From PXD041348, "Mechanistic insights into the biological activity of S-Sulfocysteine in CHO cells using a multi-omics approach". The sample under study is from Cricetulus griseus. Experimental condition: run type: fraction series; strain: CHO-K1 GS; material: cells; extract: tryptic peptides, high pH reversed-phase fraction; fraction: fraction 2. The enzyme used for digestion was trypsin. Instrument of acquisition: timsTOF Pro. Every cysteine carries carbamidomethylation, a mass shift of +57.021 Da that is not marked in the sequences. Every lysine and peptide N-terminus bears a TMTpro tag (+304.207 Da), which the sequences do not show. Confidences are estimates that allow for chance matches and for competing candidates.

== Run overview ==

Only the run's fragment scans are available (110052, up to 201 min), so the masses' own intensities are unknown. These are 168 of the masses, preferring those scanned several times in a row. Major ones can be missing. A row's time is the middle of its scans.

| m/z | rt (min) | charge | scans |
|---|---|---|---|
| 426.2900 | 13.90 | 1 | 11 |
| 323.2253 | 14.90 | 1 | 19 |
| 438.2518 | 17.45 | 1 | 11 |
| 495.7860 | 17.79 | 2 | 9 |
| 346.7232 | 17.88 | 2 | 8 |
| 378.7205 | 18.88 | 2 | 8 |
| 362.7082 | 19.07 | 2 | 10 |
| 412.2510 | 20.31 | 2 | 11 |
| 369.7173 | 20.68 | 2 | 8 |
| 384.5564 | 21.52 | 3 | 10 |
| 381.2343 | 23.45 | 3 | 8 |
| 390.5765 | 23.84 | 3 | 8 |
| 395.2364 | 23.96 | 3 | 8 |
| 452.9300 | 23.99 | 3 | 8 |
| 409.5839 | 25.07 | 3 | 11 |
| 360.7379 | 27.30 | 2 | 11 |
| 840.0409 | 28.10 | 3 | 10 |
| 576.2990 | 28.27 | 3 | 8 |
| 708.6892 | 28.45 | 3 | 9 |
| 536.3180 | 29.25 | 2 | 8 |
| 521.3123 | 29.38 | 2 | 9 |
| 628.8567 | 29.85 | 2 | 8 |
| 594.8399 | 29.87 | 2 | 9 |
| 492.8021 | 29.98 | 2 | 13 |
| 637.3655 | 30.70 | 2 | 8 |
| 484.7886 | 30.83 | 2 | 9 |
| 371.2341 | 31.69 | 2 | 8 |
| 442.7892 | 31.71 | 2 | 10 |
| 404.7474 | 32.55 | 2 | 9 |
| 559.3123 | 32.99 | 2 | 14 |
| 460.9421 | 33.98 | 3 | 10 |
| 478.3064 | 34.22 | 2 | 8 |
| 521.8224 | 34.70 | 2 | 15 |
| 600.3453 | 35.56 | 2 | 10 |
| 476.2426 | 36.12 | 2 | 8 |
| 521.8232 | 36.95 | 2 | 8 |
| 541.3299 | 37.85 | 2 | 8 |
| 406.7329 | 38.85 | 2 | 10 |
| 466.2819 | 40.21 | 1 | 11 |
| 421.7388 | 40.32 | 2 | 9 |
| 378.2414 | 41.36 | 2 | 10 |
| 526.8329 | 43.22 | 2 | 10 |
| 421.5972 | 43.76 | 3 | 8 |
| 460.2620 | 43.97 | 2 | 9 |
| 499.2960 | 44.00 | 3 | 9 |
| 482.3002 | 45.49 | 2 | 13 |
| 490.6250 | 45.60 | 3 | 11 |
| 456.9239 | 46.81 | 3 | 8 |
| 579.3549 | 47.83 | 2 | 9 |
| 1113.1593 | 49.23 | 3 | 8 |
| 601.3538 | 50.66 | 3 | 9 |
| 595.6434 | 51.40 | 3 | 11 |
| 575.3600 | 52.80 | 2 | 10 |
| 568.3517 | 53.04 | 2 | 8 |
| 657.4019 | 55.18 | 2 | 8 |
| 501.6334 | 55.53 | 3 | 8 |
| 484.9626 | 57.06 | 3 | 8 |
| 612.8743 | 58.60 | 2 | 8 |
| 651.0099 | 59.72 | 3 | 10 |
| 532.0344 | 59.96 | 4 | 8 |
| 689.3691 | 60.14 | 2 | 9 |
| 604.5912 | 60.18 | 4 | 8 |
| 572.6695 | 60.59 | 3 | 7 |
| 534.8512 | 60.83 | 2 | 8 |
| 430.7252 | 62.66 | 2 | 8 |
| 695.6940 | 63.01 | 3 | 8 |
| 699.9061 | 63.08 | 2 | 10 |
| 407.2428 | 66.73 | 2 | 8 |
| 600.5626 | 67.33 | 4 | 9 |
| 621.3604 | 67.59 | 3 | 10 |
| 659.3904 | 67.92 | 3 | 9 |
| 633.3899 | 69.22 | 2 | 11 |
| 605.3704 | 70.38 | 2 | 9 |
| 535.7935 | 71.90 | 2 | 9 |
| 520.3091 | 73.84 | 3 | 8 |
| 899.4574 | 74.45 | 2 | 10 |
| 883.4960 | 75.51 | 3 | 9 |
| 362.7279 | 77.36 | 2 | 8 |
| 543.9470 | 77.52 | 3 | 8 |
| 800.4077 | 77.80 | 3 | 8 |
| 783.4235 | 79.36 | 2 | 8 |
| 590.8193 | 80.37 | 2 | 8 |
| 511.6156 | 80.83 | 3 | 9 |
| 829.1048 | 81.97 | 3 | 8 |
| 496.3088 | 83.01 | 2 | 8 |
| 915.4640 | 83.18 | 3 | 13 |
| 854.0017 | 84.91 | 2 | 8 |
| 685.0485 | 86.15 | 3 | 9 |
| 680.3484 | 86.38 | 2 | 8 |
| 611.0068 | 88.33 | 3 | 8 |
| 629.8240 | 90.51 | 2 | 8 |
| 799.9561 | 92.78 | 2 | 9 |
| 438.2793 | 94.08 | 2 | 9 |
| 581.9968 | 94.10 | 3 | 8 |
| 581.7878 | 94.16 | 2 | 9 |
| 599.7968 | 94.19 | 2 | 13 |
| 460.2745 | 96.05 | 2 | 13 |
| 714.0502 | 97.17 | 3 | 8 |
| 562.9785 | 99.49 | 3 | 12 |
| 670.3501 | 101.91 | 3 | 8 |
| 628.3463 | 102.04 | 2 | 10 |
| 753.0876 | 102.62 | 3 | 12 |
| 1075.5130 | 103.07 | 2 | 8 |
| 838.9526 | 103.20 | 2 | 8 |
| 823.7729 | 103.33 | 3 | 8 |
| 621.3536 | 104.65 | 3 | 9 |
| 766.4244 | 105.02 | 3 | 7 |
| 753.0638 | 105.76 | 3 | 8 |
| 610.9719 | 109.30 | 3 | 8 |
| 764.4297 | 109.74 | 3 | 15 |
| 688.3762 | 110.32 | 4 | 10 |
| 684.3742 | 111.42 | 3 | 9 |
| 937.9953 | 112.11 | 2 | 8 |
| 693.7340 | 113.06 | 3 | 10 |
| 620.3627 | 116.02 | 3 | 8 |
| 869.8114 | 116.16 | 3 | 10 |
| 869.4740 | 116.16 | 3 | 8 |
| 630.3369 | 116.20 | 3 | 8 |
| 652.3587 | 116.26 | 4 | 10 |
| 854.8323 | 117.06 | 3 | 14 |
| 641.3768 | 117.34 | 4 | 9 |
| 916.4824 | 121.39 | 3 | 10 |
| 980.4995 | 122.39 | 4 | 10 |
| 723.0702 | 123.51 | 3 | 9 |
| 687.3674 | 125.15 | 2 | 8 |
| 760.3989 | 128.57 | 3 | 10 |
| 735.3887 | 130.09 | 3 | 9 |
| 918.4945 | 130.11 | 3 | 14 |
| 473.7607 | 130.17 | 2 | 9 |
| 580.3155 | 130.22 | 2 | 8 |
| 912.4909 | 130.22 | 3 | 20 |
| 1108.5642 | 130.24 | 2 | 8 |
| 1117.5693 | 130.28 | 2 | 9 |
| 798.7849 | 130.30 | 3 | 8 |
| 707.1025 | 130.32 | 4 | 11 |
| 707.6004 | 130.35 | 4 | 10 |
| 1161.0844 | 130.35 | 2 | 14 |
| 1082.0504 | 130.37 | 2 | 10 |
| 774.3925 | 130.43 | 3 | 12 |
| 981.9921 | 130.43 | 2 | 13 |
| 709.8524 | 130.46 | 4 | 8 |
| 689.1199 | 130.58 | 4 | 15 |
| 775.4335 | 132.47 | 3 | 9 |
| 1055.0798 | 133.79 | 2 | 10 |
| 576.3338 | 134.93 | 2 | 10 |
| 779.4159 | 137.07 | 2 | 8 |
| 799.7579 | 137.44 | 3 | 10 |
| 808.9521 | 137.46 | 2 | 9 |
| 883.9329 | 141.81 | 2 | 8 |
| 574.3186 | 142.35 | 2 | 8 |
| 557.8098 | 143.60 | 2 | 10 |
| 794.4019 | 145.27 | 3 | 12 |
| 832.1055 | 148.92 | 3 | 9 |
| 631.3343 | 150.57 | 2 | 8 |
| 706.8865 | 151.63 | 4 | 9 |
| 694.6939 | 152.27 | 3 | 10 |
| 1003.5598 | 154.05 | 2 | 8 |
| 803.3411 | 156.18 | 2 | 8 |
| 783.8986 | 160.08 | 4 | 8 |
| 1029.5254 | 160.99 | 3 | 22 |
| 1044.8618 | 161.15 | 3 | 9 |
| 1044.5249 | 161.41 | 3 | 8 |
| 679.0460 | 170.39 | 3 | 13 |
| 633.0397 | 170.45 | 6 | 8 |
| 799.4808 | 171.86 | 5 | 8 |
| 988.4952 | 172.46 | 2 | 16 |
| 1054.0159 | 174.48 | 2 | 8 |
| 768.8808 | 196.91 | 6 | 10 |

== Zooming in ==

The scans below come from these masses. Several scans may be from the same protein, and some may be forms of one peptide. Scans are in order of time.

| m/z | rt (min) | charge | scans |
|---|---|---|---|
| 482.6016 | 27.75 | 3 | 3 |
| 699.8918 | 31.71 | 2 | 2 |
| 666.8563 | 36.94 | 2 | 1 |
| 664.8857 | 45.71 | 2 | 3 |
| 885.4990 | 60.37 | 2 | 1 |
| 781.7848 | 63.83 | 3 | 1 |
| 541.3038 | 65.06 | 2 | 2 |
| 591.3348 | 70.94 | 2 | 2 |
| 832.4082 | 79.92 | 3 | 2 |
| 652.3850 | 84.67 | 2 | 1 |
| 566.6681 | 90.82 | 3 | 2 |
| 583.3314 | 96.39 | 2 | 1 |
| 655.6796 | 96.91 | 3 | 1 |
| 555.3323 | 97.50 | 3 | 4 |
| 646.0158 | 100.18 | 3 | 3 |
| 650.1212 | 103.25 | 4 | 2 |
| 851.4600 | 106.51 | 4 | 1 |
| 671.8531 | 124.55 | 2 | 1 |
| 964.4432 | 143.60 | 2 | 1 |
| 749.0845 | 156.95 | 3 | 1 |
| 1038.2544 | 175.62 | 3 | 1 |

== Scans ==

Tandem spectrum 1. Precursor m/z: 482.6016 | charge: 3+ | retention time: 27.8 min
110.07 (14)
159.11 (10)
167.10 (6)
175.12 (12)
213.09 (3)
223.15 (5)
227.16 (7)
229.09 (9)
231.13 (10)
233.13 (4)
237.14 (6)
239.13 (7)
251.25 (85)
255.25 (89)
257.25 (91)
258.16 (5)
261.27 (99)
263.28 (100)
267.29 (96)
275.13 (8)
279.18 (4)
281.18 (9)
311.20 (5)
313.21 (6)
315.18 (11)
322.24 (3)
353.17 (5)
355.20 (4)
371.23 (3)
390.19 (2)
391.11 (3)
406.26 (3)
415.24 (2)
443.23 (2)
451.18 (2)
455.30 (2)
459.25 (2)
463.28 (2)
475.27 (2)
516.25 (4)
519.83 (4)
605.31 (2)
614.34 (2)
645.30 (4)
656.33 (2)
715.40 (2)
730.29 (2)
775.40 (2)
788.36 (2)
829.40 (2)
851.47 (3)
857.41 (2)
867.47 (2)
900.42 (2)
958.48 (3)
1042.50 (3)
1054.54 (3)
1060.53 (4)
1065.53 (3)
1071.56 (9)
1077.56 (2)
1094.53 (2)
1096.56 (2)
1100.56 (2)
First choice: not identified

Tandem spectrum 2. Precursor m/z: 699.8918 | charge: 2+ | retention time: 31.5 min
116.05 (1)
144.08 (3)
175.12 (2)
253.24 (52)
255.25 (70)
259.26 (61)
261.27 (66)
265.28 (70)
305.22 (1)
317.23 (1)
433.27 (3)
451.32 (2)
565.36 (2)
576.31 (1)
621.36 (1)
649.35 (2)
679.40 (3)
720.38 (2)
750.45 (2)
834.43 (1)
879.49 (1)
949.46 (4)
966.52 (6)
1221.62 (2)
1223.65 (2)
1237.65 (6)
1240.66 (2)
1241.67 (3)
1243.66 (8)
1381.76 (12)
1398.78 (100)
First choice: QSEANNK (90%)
Ion assignments:
433.27  b1
451.32  y1
565.36  y2
621.36  a3
649.35  b3
679.40  y3
720.38  b4
750.45  y4
834.43  b5
879.49  y5
966.52  y6
1398.78  precursor

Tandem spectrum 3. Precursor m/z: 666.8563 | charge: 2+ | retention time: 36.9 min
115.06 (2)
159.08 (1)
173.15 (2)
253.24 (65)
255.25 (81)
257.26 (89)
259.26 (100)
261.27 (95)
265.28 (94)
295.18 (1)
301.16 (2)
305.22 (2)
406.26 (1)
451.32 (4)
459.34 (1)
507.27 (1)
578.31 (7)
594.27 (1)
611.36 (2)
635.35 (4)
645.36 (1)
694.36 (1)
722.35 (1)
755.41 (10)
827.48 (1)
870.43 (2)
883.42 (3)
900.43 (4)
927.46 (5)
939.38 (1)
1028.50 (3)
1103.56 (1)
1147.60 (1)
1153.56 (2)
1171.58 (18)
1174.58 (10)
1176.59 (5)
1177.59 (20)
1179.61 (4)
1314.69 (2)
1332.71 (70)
First choice: TGDGSCK (90%)
Ion assignments:
305.22  cleaved tag
406.26  b1
451.32  y1
578.31  b3
611.36  y2
722.35  b5
755.41  y4
870.43  y5
927.46  y6
1332.71  precursor

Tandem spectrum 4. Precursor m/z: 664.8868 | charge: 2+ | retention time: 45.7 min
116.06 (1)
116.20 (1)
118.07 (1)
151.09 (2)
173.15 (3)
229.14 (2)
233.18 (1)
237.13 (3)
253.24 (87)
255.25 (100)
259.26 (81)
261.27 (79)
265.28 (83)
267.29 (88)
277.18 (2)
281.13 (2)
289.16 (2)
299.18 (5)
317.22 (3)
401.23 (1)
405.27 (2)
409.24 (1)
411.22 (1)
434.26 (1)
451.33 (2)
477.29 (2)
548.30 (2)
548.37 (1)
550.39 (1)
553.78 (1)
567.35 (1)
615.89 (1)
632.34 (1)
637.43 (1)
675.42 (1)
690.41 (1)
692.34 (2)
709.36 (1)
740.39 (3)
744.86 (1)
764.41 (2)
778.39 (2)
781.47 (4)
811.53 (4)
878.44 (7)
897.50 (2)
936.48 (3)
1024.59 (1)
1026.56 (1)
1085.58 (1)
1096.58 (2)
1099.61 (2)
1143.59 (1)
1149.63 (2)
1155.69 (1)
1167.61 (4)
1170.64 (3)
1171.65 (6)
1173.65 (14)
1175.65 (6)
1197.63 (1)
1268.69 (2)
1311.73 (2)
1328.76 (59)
First choice: QDGSSVK (90%)
Ion assignments:
405.27  a1
451.33  y1
548.30  b2
550.39  y2
637.43  y3
692.34  b4
781.47  y5
878.44  b6
1328.76  precursor

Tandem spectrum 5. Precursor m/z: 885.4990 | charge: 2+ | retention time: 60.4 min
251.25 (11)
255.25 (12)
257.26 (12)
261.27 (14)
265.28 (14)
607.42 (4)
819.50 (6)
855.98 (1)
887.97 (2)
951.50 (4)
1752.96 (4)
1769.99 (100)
First choice: LSETTDPDKR (60%); else another sequence or form (40%)
Ion assignments:
607.42  y2
819.50  y4
951.50  b6
1769.99  precursor

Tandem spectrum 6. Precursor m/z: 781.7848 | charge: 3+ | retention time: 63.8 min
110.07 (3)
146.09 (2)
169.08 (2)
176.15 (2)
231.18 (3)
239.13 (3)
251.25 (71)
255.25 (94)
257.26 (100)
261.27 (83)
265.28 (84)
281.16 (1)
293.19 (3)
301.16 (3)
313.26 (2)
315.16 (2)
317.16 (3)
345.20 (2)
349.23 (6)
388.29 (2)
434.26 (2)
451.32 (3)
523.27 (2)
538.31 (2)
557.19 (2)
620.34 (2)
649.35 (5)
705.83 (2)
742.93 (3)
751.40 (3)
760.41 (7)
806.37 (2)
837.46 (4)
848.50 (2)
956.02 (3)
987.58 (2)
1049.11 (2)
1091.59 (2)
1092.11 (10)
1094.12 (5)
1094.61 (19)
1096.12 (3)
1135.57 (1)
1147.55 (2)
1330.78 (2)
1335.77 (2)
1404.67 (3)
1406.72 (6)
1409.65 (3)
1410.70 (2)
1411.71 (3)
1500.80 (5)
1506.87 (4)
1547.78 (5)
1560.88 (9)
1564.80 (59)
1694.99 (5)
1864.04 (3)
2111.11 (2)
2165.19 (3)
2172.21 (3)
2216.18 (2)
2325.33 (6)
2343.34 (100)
First choice: ESQPISQKEEQK (90%)
Ion assignments:
434.26  b1
451.32  y1
649.35  b3
742.93  y7(2+)
837.46  y4
1506.87  b8
1694.99  y9
2343.34  precursor

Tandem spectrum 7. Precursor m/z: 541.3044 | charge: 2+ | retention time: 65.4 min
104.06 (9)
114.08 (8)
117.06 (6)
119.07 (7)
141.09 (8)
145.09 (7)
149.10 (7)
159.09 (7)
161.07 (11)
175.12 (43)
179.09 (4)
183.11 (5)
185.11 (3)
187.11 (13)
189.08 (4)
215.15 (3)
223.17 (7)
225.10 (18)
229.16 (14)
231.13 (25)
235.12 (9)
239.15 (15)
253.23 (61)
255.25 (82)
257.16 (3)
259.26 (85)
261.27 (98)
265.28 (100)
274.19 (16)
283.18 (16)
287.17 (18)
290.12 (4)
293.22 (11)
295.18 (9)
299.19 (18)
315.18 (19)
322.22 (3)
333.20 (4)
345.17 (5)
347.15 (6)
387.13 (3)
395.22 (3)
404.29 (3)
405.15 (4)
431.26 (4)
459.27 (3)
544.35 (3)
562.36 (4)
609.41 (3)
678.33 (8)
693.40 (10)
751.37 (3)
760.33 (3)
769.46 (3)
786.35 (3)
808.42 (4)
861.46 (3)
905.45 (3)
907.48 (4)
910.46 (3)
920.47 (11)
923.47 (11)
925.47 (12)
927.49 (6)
First choice: VTGMDVR (90%)
Ion assignments:
104.06  M immonium
175.12  y1
257.16  y2-NH3
274.19  y2
404.29  b1
544.35  b3-H2O
562.36  b3
678.33  y6
693.40  b4
808.42  b5
907.48  b6

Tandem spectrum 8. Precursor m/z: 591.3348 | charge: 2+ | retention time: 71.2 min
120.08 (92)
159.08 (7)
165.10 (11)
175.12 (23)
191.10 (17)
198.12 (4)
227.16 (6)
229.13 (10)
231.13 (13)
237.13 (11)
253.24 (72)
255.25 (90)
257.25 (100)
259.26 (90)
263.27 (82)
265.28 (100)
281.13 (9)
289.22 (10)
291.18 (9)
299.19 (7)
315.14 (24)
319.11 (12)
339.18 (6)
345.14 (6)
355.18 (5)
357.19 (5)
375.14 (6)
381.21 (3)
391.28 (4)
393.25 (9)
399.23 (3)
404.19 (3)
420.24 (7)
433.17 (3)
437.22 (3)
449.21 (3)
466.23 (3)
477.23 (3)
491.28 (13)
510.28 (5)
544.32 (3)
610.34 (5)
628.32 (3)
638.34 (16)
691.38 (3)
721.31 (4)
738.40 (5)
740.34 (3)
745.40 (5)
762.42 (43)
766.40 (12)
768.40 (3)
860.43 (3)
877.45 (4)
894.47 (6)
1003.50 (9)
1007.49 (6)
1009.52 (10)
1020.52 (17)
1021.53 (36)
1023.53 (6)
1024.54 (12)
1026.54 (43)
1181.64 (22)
First choice: DAFQQIR (99%)
Ion assignments:
120.08  F immonium
175.12  y1
399.23  y3-NH3
404.19  internal FQQ
420.24  b1
491.28  b2
544.32  y4
638.34  b3
691.38  y5
745.40  y6-NH3
762.42  y6
766.40  b4
894.47  b5

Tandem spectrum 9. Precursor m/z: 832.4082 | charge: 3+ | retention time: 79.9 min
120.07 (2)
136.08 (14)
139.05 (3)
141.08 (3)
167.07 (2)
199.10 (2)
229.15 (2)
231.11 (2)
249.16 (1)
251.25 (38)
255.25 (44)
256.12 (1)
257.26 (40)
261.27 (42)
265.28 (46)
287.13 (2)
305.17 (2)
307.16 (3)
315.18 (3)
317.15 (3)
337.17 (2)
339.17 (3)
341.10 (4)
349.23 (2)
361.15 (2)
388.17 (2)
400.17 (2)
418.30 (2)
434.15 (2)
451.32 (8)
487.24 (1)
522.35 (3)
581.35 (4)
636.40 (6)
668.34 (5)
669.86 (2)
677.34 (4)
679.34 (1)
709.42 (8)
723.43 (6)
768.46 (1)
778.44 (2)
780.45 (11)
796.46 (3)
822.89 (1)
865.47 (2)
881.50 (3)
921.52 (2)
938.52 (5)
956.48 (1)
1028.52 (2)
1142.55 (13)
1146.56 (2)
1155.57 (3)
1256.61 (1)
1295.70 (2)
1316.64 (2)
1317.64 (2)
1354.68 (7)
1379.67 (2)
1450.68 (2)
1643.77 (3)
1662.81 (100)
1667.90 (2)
First choice: LYQSCADPTGCGTGSNAK (99%)
Ion assignments:
136.08  Y immonium
418.30  b1
451.32  y1
522.35  y2
581.35  b2
636.40  y3
668.34  y11-H2O(2+)
677.34  y11(2+)
709.42  b3
723.43  y4
768.46  a4
778.44  b4-H2O
780.45  y5
796.46  b4
881.50  y6
938.52  y7
956.48  b5
1142.55  b7
1155.57  y9
1256.61  y10
1379.67  b10-H2O
1450.68  y12-H2O

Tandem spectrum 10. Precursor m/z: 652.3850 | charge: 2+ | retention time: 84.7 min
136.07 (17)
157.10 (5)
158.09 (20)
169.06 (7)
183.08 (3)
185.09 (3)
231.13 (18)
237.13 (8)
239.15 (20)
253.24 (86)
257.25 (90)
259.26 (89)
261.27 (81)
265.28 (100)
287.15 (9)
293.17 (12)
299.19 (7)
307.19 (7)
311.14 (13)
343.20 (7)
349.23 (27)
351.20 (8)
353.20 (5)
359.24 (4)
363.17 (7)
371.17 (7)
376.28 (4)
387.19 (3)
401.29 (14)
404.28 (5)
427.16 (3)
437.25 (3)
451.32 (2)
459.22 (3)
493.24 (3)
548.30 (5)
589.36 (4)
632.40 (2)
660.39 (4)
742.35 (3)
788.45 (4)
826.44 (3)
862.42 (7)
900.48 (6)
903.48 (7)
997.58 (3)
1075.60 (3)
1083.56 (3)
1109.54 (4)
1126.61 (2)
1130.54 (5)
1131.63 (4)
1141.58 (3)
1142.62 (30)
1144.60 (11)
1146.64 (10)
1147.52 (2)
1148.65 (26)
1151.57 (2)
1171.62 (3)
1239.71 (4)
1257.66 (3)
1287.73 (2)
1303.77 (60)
First choice: VGQAQDILR (90%)
Ion assignments:
158.09  y1-NH3
376.28  a1
401.29  y3
404.28  b1
589.36  b3
632.40  a4
660.39  b4
788.45  b5
826.44  y7-NH3
900.48  y8
903.48  b6
1303.77  precursor

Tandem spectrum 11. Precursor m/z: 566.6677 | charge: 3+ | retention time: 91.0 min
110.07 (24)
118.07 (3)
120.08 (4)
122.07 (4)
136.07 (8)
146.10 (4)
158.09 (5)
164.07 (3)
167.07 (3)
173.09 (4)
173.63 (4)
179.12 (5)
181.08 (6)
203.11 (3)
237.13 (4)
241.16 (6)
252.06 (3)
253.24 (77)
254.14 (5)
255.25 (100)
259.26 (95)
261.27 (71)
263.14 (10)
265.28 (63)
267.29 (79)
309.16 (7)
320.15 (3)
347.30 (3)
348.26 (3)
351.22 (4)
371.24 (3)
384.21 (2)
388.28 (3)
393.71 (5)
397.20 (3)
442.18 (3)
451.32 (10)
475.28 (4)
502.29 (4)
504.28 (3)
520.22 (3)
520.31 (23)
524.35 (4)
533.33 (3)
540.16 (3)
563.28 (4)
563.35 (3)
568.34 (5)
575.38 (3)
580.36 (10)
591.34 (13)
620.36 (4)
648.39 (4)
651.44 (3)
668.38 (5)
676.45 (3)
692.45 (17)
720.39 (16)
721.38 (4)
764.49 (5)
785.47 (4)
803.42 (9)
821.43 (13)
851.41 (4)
First choice: SQAETIALEK (90%)
Ion assignments:
451.32  y1
502.29  b2-H2O
520.31  b2
563.35  a3
580.36  y2
591.34  b3
720.39  b4
764.49  y4
803.42  b5-H2O
821.43  b5

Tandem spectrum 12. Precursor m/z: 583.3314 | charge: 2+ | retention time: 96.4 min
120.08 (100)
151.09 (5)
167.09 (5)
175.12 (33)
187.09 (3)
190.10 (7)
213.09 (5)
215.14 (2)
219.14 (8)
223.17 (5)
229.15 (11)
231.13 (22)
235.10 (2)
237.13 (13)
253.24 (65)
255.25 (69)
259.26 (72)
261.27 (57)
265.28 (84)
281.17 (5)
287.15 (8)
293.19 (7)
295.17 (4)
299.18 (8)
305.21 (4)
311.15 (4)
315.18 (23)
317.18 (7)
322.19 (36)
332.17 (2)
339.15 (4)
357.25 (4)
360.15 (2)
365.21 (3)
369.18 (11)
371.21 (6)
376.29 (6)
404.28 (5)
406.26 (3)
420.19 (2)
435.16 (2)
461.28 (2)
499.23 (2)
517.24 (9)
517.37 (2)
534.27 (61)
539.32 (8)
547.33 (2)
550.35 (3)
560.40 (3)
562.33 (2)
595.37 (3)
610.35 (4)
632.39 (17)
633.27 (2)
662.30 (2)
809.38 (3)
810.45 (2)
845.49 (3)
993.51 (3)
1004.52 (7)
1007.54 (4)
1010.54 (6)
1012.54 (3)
First choice: VLDPDFR (95%)
Ion assignments:
120.08  F immonium
175.12  y1
322.19  y2
376.29  a1
404.28  b1
420.19  y3-NH3
517.24  y4-NH3
517.37  b2
534.27  y4
632.39  b3

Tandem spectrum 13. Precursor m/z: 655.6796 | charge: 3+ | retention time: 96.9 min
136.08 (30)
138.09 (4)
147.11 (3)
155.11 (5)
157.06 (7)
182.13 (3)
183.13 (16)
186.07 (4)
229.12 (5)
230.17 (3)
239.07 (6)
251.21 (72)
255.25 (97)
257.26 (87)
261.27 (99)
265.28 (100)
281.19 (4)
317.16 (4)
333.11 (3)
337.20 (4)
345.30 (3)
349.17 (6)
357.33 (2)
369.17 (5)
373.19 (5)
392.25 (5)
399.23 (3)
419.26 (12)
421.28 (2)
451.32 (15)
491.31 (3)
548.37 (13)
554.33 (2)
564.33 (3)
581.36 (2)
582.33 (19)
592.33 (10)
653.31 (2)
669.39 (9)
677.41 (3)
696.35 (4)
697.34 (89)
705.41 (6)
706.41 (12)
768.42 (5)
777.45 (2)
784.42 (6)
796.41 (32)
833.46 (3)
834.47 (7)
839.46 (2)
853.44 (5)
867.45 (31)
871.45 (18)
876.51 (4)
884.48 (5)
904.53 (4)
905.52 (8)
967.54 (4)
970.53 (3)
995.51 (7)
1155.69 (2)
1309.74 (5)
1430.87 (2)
First choice: NYDVAQVSDSMK (99%)
Ion assignments:
136.08  Y immonium
419.26  b1
451.32  y1
554.33  a2
582.33  b2
669.39  y3
697.34  b3
768.42  a4
784.42  y4
796.41  b4
839.46  a5
853.44  y5-H2O
867.45  b5
871.45  y5
970.53  y6
995.51  b6

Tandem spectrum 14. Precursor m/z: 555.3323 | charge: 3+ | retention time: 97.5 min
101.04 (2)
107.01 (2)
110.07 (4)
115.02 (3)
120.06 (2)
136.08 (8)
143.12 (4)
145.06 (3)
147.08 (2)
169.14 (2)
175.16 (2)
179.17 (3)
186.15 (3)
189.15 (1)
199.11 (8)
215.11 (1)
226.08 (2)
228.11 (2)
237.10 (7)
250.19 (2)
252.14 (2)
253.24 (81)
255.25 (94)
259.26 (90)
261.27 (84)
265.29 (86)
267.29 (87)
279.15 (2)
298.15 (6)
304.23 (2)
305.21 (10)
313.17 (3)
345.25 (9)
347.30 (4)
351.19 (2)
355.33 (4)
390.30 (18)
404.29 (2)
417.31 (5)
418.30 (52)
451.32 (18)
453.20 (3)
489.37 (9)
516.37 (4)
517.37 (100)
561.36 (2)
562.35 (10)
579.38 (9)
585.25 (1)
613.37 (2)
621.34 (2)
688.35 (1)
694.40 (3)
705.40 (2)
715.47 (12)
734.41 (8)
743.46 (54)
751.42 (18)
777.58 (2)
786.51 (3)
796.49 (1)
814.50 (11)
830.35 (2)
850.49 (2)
First choice: LVPEAVGDQK (99%)
Ion assignments:
305.21  cleaved tag
390.30  a1
418.30  b1
451.32  y1
489.37  a2
517.37  b2
561.36  y2-H2O
562.35  y2-NH3
579.38  y2
694.40  y3
715.47  a4
743.46  b4
751.42  y4
786.51  a5
796.49  b5-H2O
814.50  b5
850.49  y5

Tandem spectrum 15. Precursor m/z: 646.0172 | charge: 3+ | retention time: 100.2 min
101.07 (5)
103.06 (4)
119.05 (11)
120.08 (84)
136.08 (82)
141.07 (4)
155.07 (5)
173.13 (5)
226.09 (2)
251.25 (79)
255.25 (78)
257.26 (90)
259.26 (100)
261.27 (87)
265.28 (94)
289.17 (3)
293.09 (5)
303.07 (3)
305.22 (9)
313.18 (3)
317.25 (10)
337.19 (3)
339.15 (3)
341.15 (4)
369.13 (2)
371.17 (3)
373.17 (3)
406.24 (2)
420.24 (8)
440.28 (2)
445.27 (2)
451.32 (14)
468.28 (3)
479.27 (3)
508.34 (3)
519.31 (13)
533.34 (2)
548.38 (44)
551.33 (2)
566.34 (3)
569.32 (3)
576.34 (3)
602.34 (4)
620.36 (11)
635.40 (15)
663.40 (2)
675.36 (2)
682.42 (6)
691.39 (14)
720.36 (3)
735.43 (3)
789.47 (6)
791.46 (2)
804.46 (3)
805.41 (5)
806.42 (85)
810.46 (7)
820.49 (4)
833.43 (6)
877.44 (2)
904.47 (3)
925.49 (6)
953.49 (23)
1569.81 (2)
First choice: DVTADFYGQSPK (99%)
Ion assignments:
120.08  F immonium
136.08  Y immonium
420.24  b1
451.32  y1
519.31  b2
548.38  y2
602.34  b3-H2O
620.36  b3
635.40  y3
663.40  a4
691.39  b4
806.42  b5
820.49  y5
925.49  a6
953.49  b6

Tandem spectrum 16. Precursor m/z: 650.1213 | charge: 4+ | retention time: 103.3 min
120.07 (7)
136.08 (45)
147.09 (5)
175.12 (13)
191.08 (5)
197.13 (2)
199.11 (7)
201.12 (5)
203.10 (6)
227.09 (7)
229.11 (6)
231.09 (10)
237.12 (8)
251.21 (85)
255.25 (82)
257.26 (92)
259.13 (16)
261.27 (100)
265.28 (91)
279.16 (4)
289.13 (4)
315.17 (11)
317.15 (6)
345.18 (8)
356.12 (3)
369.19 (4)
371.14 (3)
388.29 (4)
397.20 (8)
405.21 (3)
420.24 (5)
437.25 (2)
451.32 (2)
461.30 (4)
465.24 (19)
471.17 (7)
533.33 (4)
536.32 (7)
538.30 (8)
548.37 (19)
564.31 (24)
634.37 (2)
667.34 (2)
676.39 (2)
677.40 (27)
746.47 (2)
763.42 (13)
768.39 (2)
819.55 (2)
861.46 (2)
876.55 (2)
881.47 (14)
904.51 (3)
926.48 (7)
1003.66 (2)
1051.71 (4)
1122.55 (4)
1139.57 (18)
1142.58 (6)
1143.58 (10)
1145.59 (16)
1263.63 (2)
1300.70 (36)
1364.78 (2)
First choice: unassigned
Some peaks fit a peptide that may have been co-isolated: DLTEYLSR, 2+, precursor 650.86. Ions: b2 533.33, y4 538.30, b3 634.37, y5 667.34, b4 763.42, y6 768.39, y7 881.47, b5 926.48

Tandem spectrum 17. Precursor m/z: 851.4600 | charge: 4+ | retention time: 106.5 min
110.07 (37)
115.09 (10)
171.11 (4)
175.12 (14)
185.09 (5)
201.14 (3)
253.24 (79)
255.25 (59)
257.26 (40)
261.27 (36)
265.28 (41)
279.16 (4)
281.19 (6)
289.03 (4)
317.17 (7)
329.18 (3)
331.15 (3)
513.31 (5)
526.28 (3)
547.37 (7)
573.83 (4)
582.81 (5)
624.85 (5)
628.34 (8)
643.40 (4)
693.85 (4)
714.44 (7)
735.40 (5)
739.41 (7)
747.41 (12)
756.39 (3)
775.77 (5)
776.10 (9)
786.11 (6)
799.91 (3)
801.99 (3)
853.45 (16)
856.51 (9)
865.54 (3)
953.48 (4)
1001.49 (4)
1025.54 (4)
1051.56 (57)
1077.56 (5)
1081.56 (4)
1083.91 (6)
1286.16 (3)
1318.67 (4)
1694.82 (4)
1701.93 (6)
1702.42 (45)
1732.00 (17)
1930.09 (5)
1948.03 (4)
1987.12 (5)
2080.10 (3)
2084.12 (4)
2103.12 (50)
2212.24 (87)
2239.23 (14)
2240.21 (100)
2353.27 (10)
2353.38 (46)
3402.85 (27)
First choice: QLPSAGPDKNLVTGDHIPTPQDLPQR (90%)
Ion assignments:
110.07  H immonium
175.12  y1
513.31  y4
526.28  y9(2+)
582.81  y10(2+)
628.34  y5
756.39  y6
853.45  y7
856.51  b11-H2O(2+)
1051.56  y9
1701.93  precursor(2+)
1930.09  b13
1987.12  b14
2084.12  b15-H2O
2239.23  b16
3402.85  precursor

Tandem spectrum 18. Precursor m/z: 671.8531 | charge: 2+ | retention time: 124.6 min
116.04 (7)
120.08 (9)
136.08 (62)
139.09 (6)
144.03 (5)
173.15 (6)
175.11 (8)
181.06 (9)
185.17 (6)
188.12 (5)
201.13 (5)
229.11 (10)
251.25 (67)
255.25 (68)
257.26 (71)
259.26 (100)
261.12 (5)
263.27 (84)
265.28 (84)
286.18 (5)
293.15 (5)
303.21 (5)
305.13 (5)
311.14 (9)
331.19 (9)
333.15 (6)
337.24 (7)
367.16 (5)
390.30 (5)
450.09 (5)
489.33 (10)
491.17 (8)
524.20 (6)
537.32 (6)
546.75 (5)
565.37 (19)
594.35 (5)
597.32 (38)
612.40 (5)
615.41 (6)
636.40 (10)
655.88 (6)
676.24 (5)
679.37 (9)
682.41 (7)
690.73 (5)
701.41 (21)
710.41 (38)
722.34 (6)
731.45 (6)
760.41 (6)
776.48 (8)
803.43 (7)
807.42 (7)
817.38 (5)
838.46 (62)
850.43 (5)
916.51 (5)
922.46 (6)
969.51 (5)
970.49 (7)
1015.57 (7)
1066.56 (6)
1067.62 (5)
First choice: EYLQMLQN (95%)
Ion assignments:
116.04  y1-NH3
136.08  Y immonium
261.12  y2
597.32  b2
682.41  a3
710.41  b3
838.46  b4
969.51  b5

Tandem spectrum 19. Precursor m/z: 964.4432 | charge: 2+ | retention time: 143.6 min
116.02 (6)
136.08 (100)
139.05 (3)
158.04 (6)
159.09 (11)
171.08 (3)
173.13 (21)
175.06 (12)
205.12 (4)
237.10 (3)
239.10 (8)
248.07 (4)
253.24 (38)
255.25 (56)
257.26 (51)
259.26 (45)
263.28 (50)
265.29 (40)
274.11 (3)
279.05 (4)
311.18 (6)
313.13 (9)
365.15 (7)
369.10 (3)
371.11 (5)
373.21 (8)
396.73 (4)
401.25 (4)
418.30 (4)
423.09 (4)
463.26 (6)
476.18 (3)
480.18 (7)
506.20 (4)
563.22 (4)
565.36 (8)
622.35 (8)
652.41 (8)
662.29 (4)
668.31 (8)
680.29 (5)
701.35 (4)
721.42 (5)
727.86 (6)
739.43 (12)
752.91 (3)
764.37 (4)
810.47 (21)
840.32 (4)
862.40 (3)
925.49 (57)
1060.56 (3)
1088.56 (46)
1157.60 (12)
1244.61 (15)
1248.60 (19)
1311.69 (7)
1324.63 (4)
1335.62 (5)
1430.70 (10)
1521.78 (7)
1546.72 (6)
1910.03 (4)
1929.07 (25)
First choice: LFSSADYCSLDCSV (99%)
Ion assignments:
136.08  Y immonium
205.12  y2
365.15  y3
418.30  b1
476.18  internal CSLD
480.18  y4
565.36  b2
652.41  b3
662.29  y6-H2O
680.29  y6
721.42  b4-H2O
739.43  b4
810.47  b5
840.32  y7
925.49  b6
1060.56  a7
1088.56  b7
1248.60  b8
1335.62  b9
1430.70  b10-H2O

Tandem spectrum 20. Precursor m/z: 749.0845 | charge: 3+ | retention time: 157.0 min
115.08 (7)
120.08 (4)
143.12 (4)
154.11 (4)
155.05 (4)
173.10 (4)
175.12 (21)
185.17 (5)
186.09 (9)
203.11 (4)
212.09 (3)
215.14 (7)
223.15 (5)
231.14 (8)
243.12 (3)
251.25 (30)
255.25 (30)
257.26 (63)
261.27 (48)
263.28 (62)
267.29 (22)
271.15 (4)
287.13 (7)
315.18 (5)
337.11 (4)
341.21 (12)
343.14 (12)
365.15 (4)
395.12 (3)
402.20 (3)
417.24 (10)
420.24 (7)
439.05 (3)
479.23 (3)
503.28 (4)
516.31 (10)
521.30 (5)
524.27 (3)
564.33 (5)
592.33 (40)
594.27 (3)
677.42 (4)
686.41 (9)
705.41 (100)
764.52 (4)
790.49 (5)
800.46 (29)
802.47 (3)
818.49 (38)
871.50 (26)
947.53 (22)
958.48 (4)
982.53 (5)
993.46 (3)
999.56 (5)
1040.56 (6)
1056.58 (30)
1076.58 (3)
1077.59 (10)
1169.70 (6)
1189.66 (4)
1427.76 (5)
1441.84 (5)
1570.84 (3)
First choice: DTALLEELGQANGLVLER (99%)
Ion assignments:
175.12  y1
186.09  internal GQ
287.13  y2-NH3
417.24  y3
420.24  b1
503.28  b2-H2O
516.31  y4
521.30  b2
564.33  a3
592.33  b3
677.42  a4
686.41  y6
705.41  b4
790.49  a5
800.46  y7
818.49  b5
871.50  y8
947.53  b6
982.53  y9-NH3
999.56  y9
1056.58  y10
1076.58  b7
1189.66  b8
1427.76  y13

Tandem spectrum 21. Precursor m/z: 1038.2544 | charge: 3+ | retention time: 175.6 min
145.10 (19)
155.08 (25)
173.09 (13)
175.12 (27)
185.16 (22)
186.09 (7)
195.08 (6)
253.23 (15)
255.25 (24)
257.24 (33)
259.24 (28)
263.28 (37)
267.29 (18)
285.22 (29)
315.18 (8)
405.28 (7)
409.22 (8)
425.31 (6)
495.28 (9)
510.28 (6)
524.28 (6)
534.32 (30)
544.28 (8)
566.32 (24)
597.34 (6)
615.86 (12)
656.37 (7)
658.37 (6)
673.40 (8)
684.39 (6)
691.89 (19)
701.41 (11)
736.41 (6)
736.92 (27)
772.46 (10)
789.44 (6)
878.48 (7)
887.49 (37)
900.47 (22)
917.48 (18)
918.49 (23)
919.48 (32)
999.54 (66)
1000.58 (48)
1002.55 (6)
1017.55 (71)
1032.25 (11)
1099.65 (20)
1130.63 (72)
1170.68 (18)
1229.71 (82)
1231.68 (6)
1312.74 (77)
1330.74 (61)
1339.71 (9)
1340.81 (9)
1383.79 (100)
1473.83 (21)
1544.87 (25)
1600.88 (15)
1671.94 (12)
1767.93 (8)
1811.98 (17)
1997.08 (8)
First choice: TQPGETVLVTAAAGATGLAVIDVATNVLR (99%)
Ion assignments:
155.08  internal PG
175.12  y1
534.32  b2
656.37  y6-NH3
673.40  y6
772.46  y7
887.49  y8
900.47  b6-H2O
918.49  b6
999.54  b7-H2O
1000.58  y9
1017.55  b7
1032.25  precursor-H2O(3+)
1099.65  y10
1130.63  b8
1170.68  y11
1229.71  b9
1312.74  b10-H2O
1330.74  b10
1340.81  y13
1383.79  b11-H2O
1600.88  b14
1671.94  b15
1811.98  b17-H2O
1997.08  b19-NH3

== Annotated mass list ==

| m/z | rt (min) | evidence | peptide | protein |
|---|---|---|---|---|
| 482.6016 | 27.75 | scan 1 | unassigned | - |
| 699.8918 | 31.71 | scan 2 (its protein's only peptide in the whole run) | QSEANNK | Slc35d1 (rests on one peptide) |
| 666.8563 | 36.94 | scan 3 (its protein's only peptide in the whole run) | TGDGSCK | stearoyl-CoA 9-desaturase (A0A8C2MQR4) (rests on one peptide) |
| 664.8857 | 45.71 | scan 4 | QDGSSVK | Transcriptional repressor beta isoform 1 (A0A061ILZ3) |
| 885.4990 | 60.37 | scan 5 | LSETTDPDKR (uncertain) | Cars1, if the peptide is right |
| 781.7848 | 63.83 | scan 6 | ESQPISQKEEQK | Ecd |
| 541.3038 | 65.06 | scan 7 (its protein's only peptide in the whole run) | VTGMDVR | Casp7 (rests on one peptide) |
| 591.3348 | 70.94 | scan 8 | DAFQQIR | Dpp7 |
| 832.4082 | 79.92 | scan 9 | LYQSCADPTGCGTGSNAK | Dpp7 |
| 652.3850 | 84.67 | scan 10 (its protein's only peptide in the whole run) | VGQAQDILR | Dok1 (rests on one peptide) |
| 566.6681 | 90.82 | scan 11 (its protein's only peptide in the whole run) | SQAETIALEK | Protein CASP (A0A8C2MV40) (rests on one peptide) |
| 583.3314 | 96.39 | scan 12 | VLDPDFR | Dpp7 |
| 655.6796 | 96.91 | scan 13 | NYDVAQVSDSMK | Ecd |
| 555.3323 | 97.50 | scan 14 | LVPEAVGDQK | Cars1 |
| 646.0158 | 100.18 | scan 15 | DVTADFYGQSPK | Dpp7 |
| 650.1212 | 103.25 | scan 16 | unassigned | - |
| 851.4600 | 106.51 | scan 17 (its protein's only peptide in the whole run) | QLPSAGPDKNLVTGDHIPTPQDLPQR | Alpha-endosulfine (A0A061IK93) (rests on one peptide) |
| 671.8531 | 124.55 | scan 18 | EYLQMLQN | Cars1 |
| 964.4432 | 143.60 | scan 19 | LFSSADYCSLDCSV | Slc52a3 |
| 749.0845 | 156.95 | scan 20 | DTALLEELGQANGLVLER | Mettl26 |
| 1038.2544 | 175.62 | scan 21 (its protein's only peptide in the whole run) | TQPGETVLVTAAAGATGLAVIDVATNVLR | Crystallin zeta like 2 (A0A8C2QFB0) (rests on one peptide) |

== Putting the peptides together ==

- Scans 6 and 13: 2 peptides of Ecdysoneless cell cycle regulator (Ecd, G3I2P4). These scans cover residues 435-458 of its 640 residues.
- Scans 8, 9, 12 and 15: 4 peptides of Dipeptidyl peptidase 2 (Dpp7, G3IN86). These scans cover residues 36-42, 214-225, 232-238 and 338-355 of its 506 residues.
- Scans 14 and 18: 2 peptides of Cysteine--tRNA ligase, cytoplasmic (Cars1, A0A8C2MNF9). These scans cover residues 369-378 and 820-827 of its 831 residues. Scan 5 may belong here too.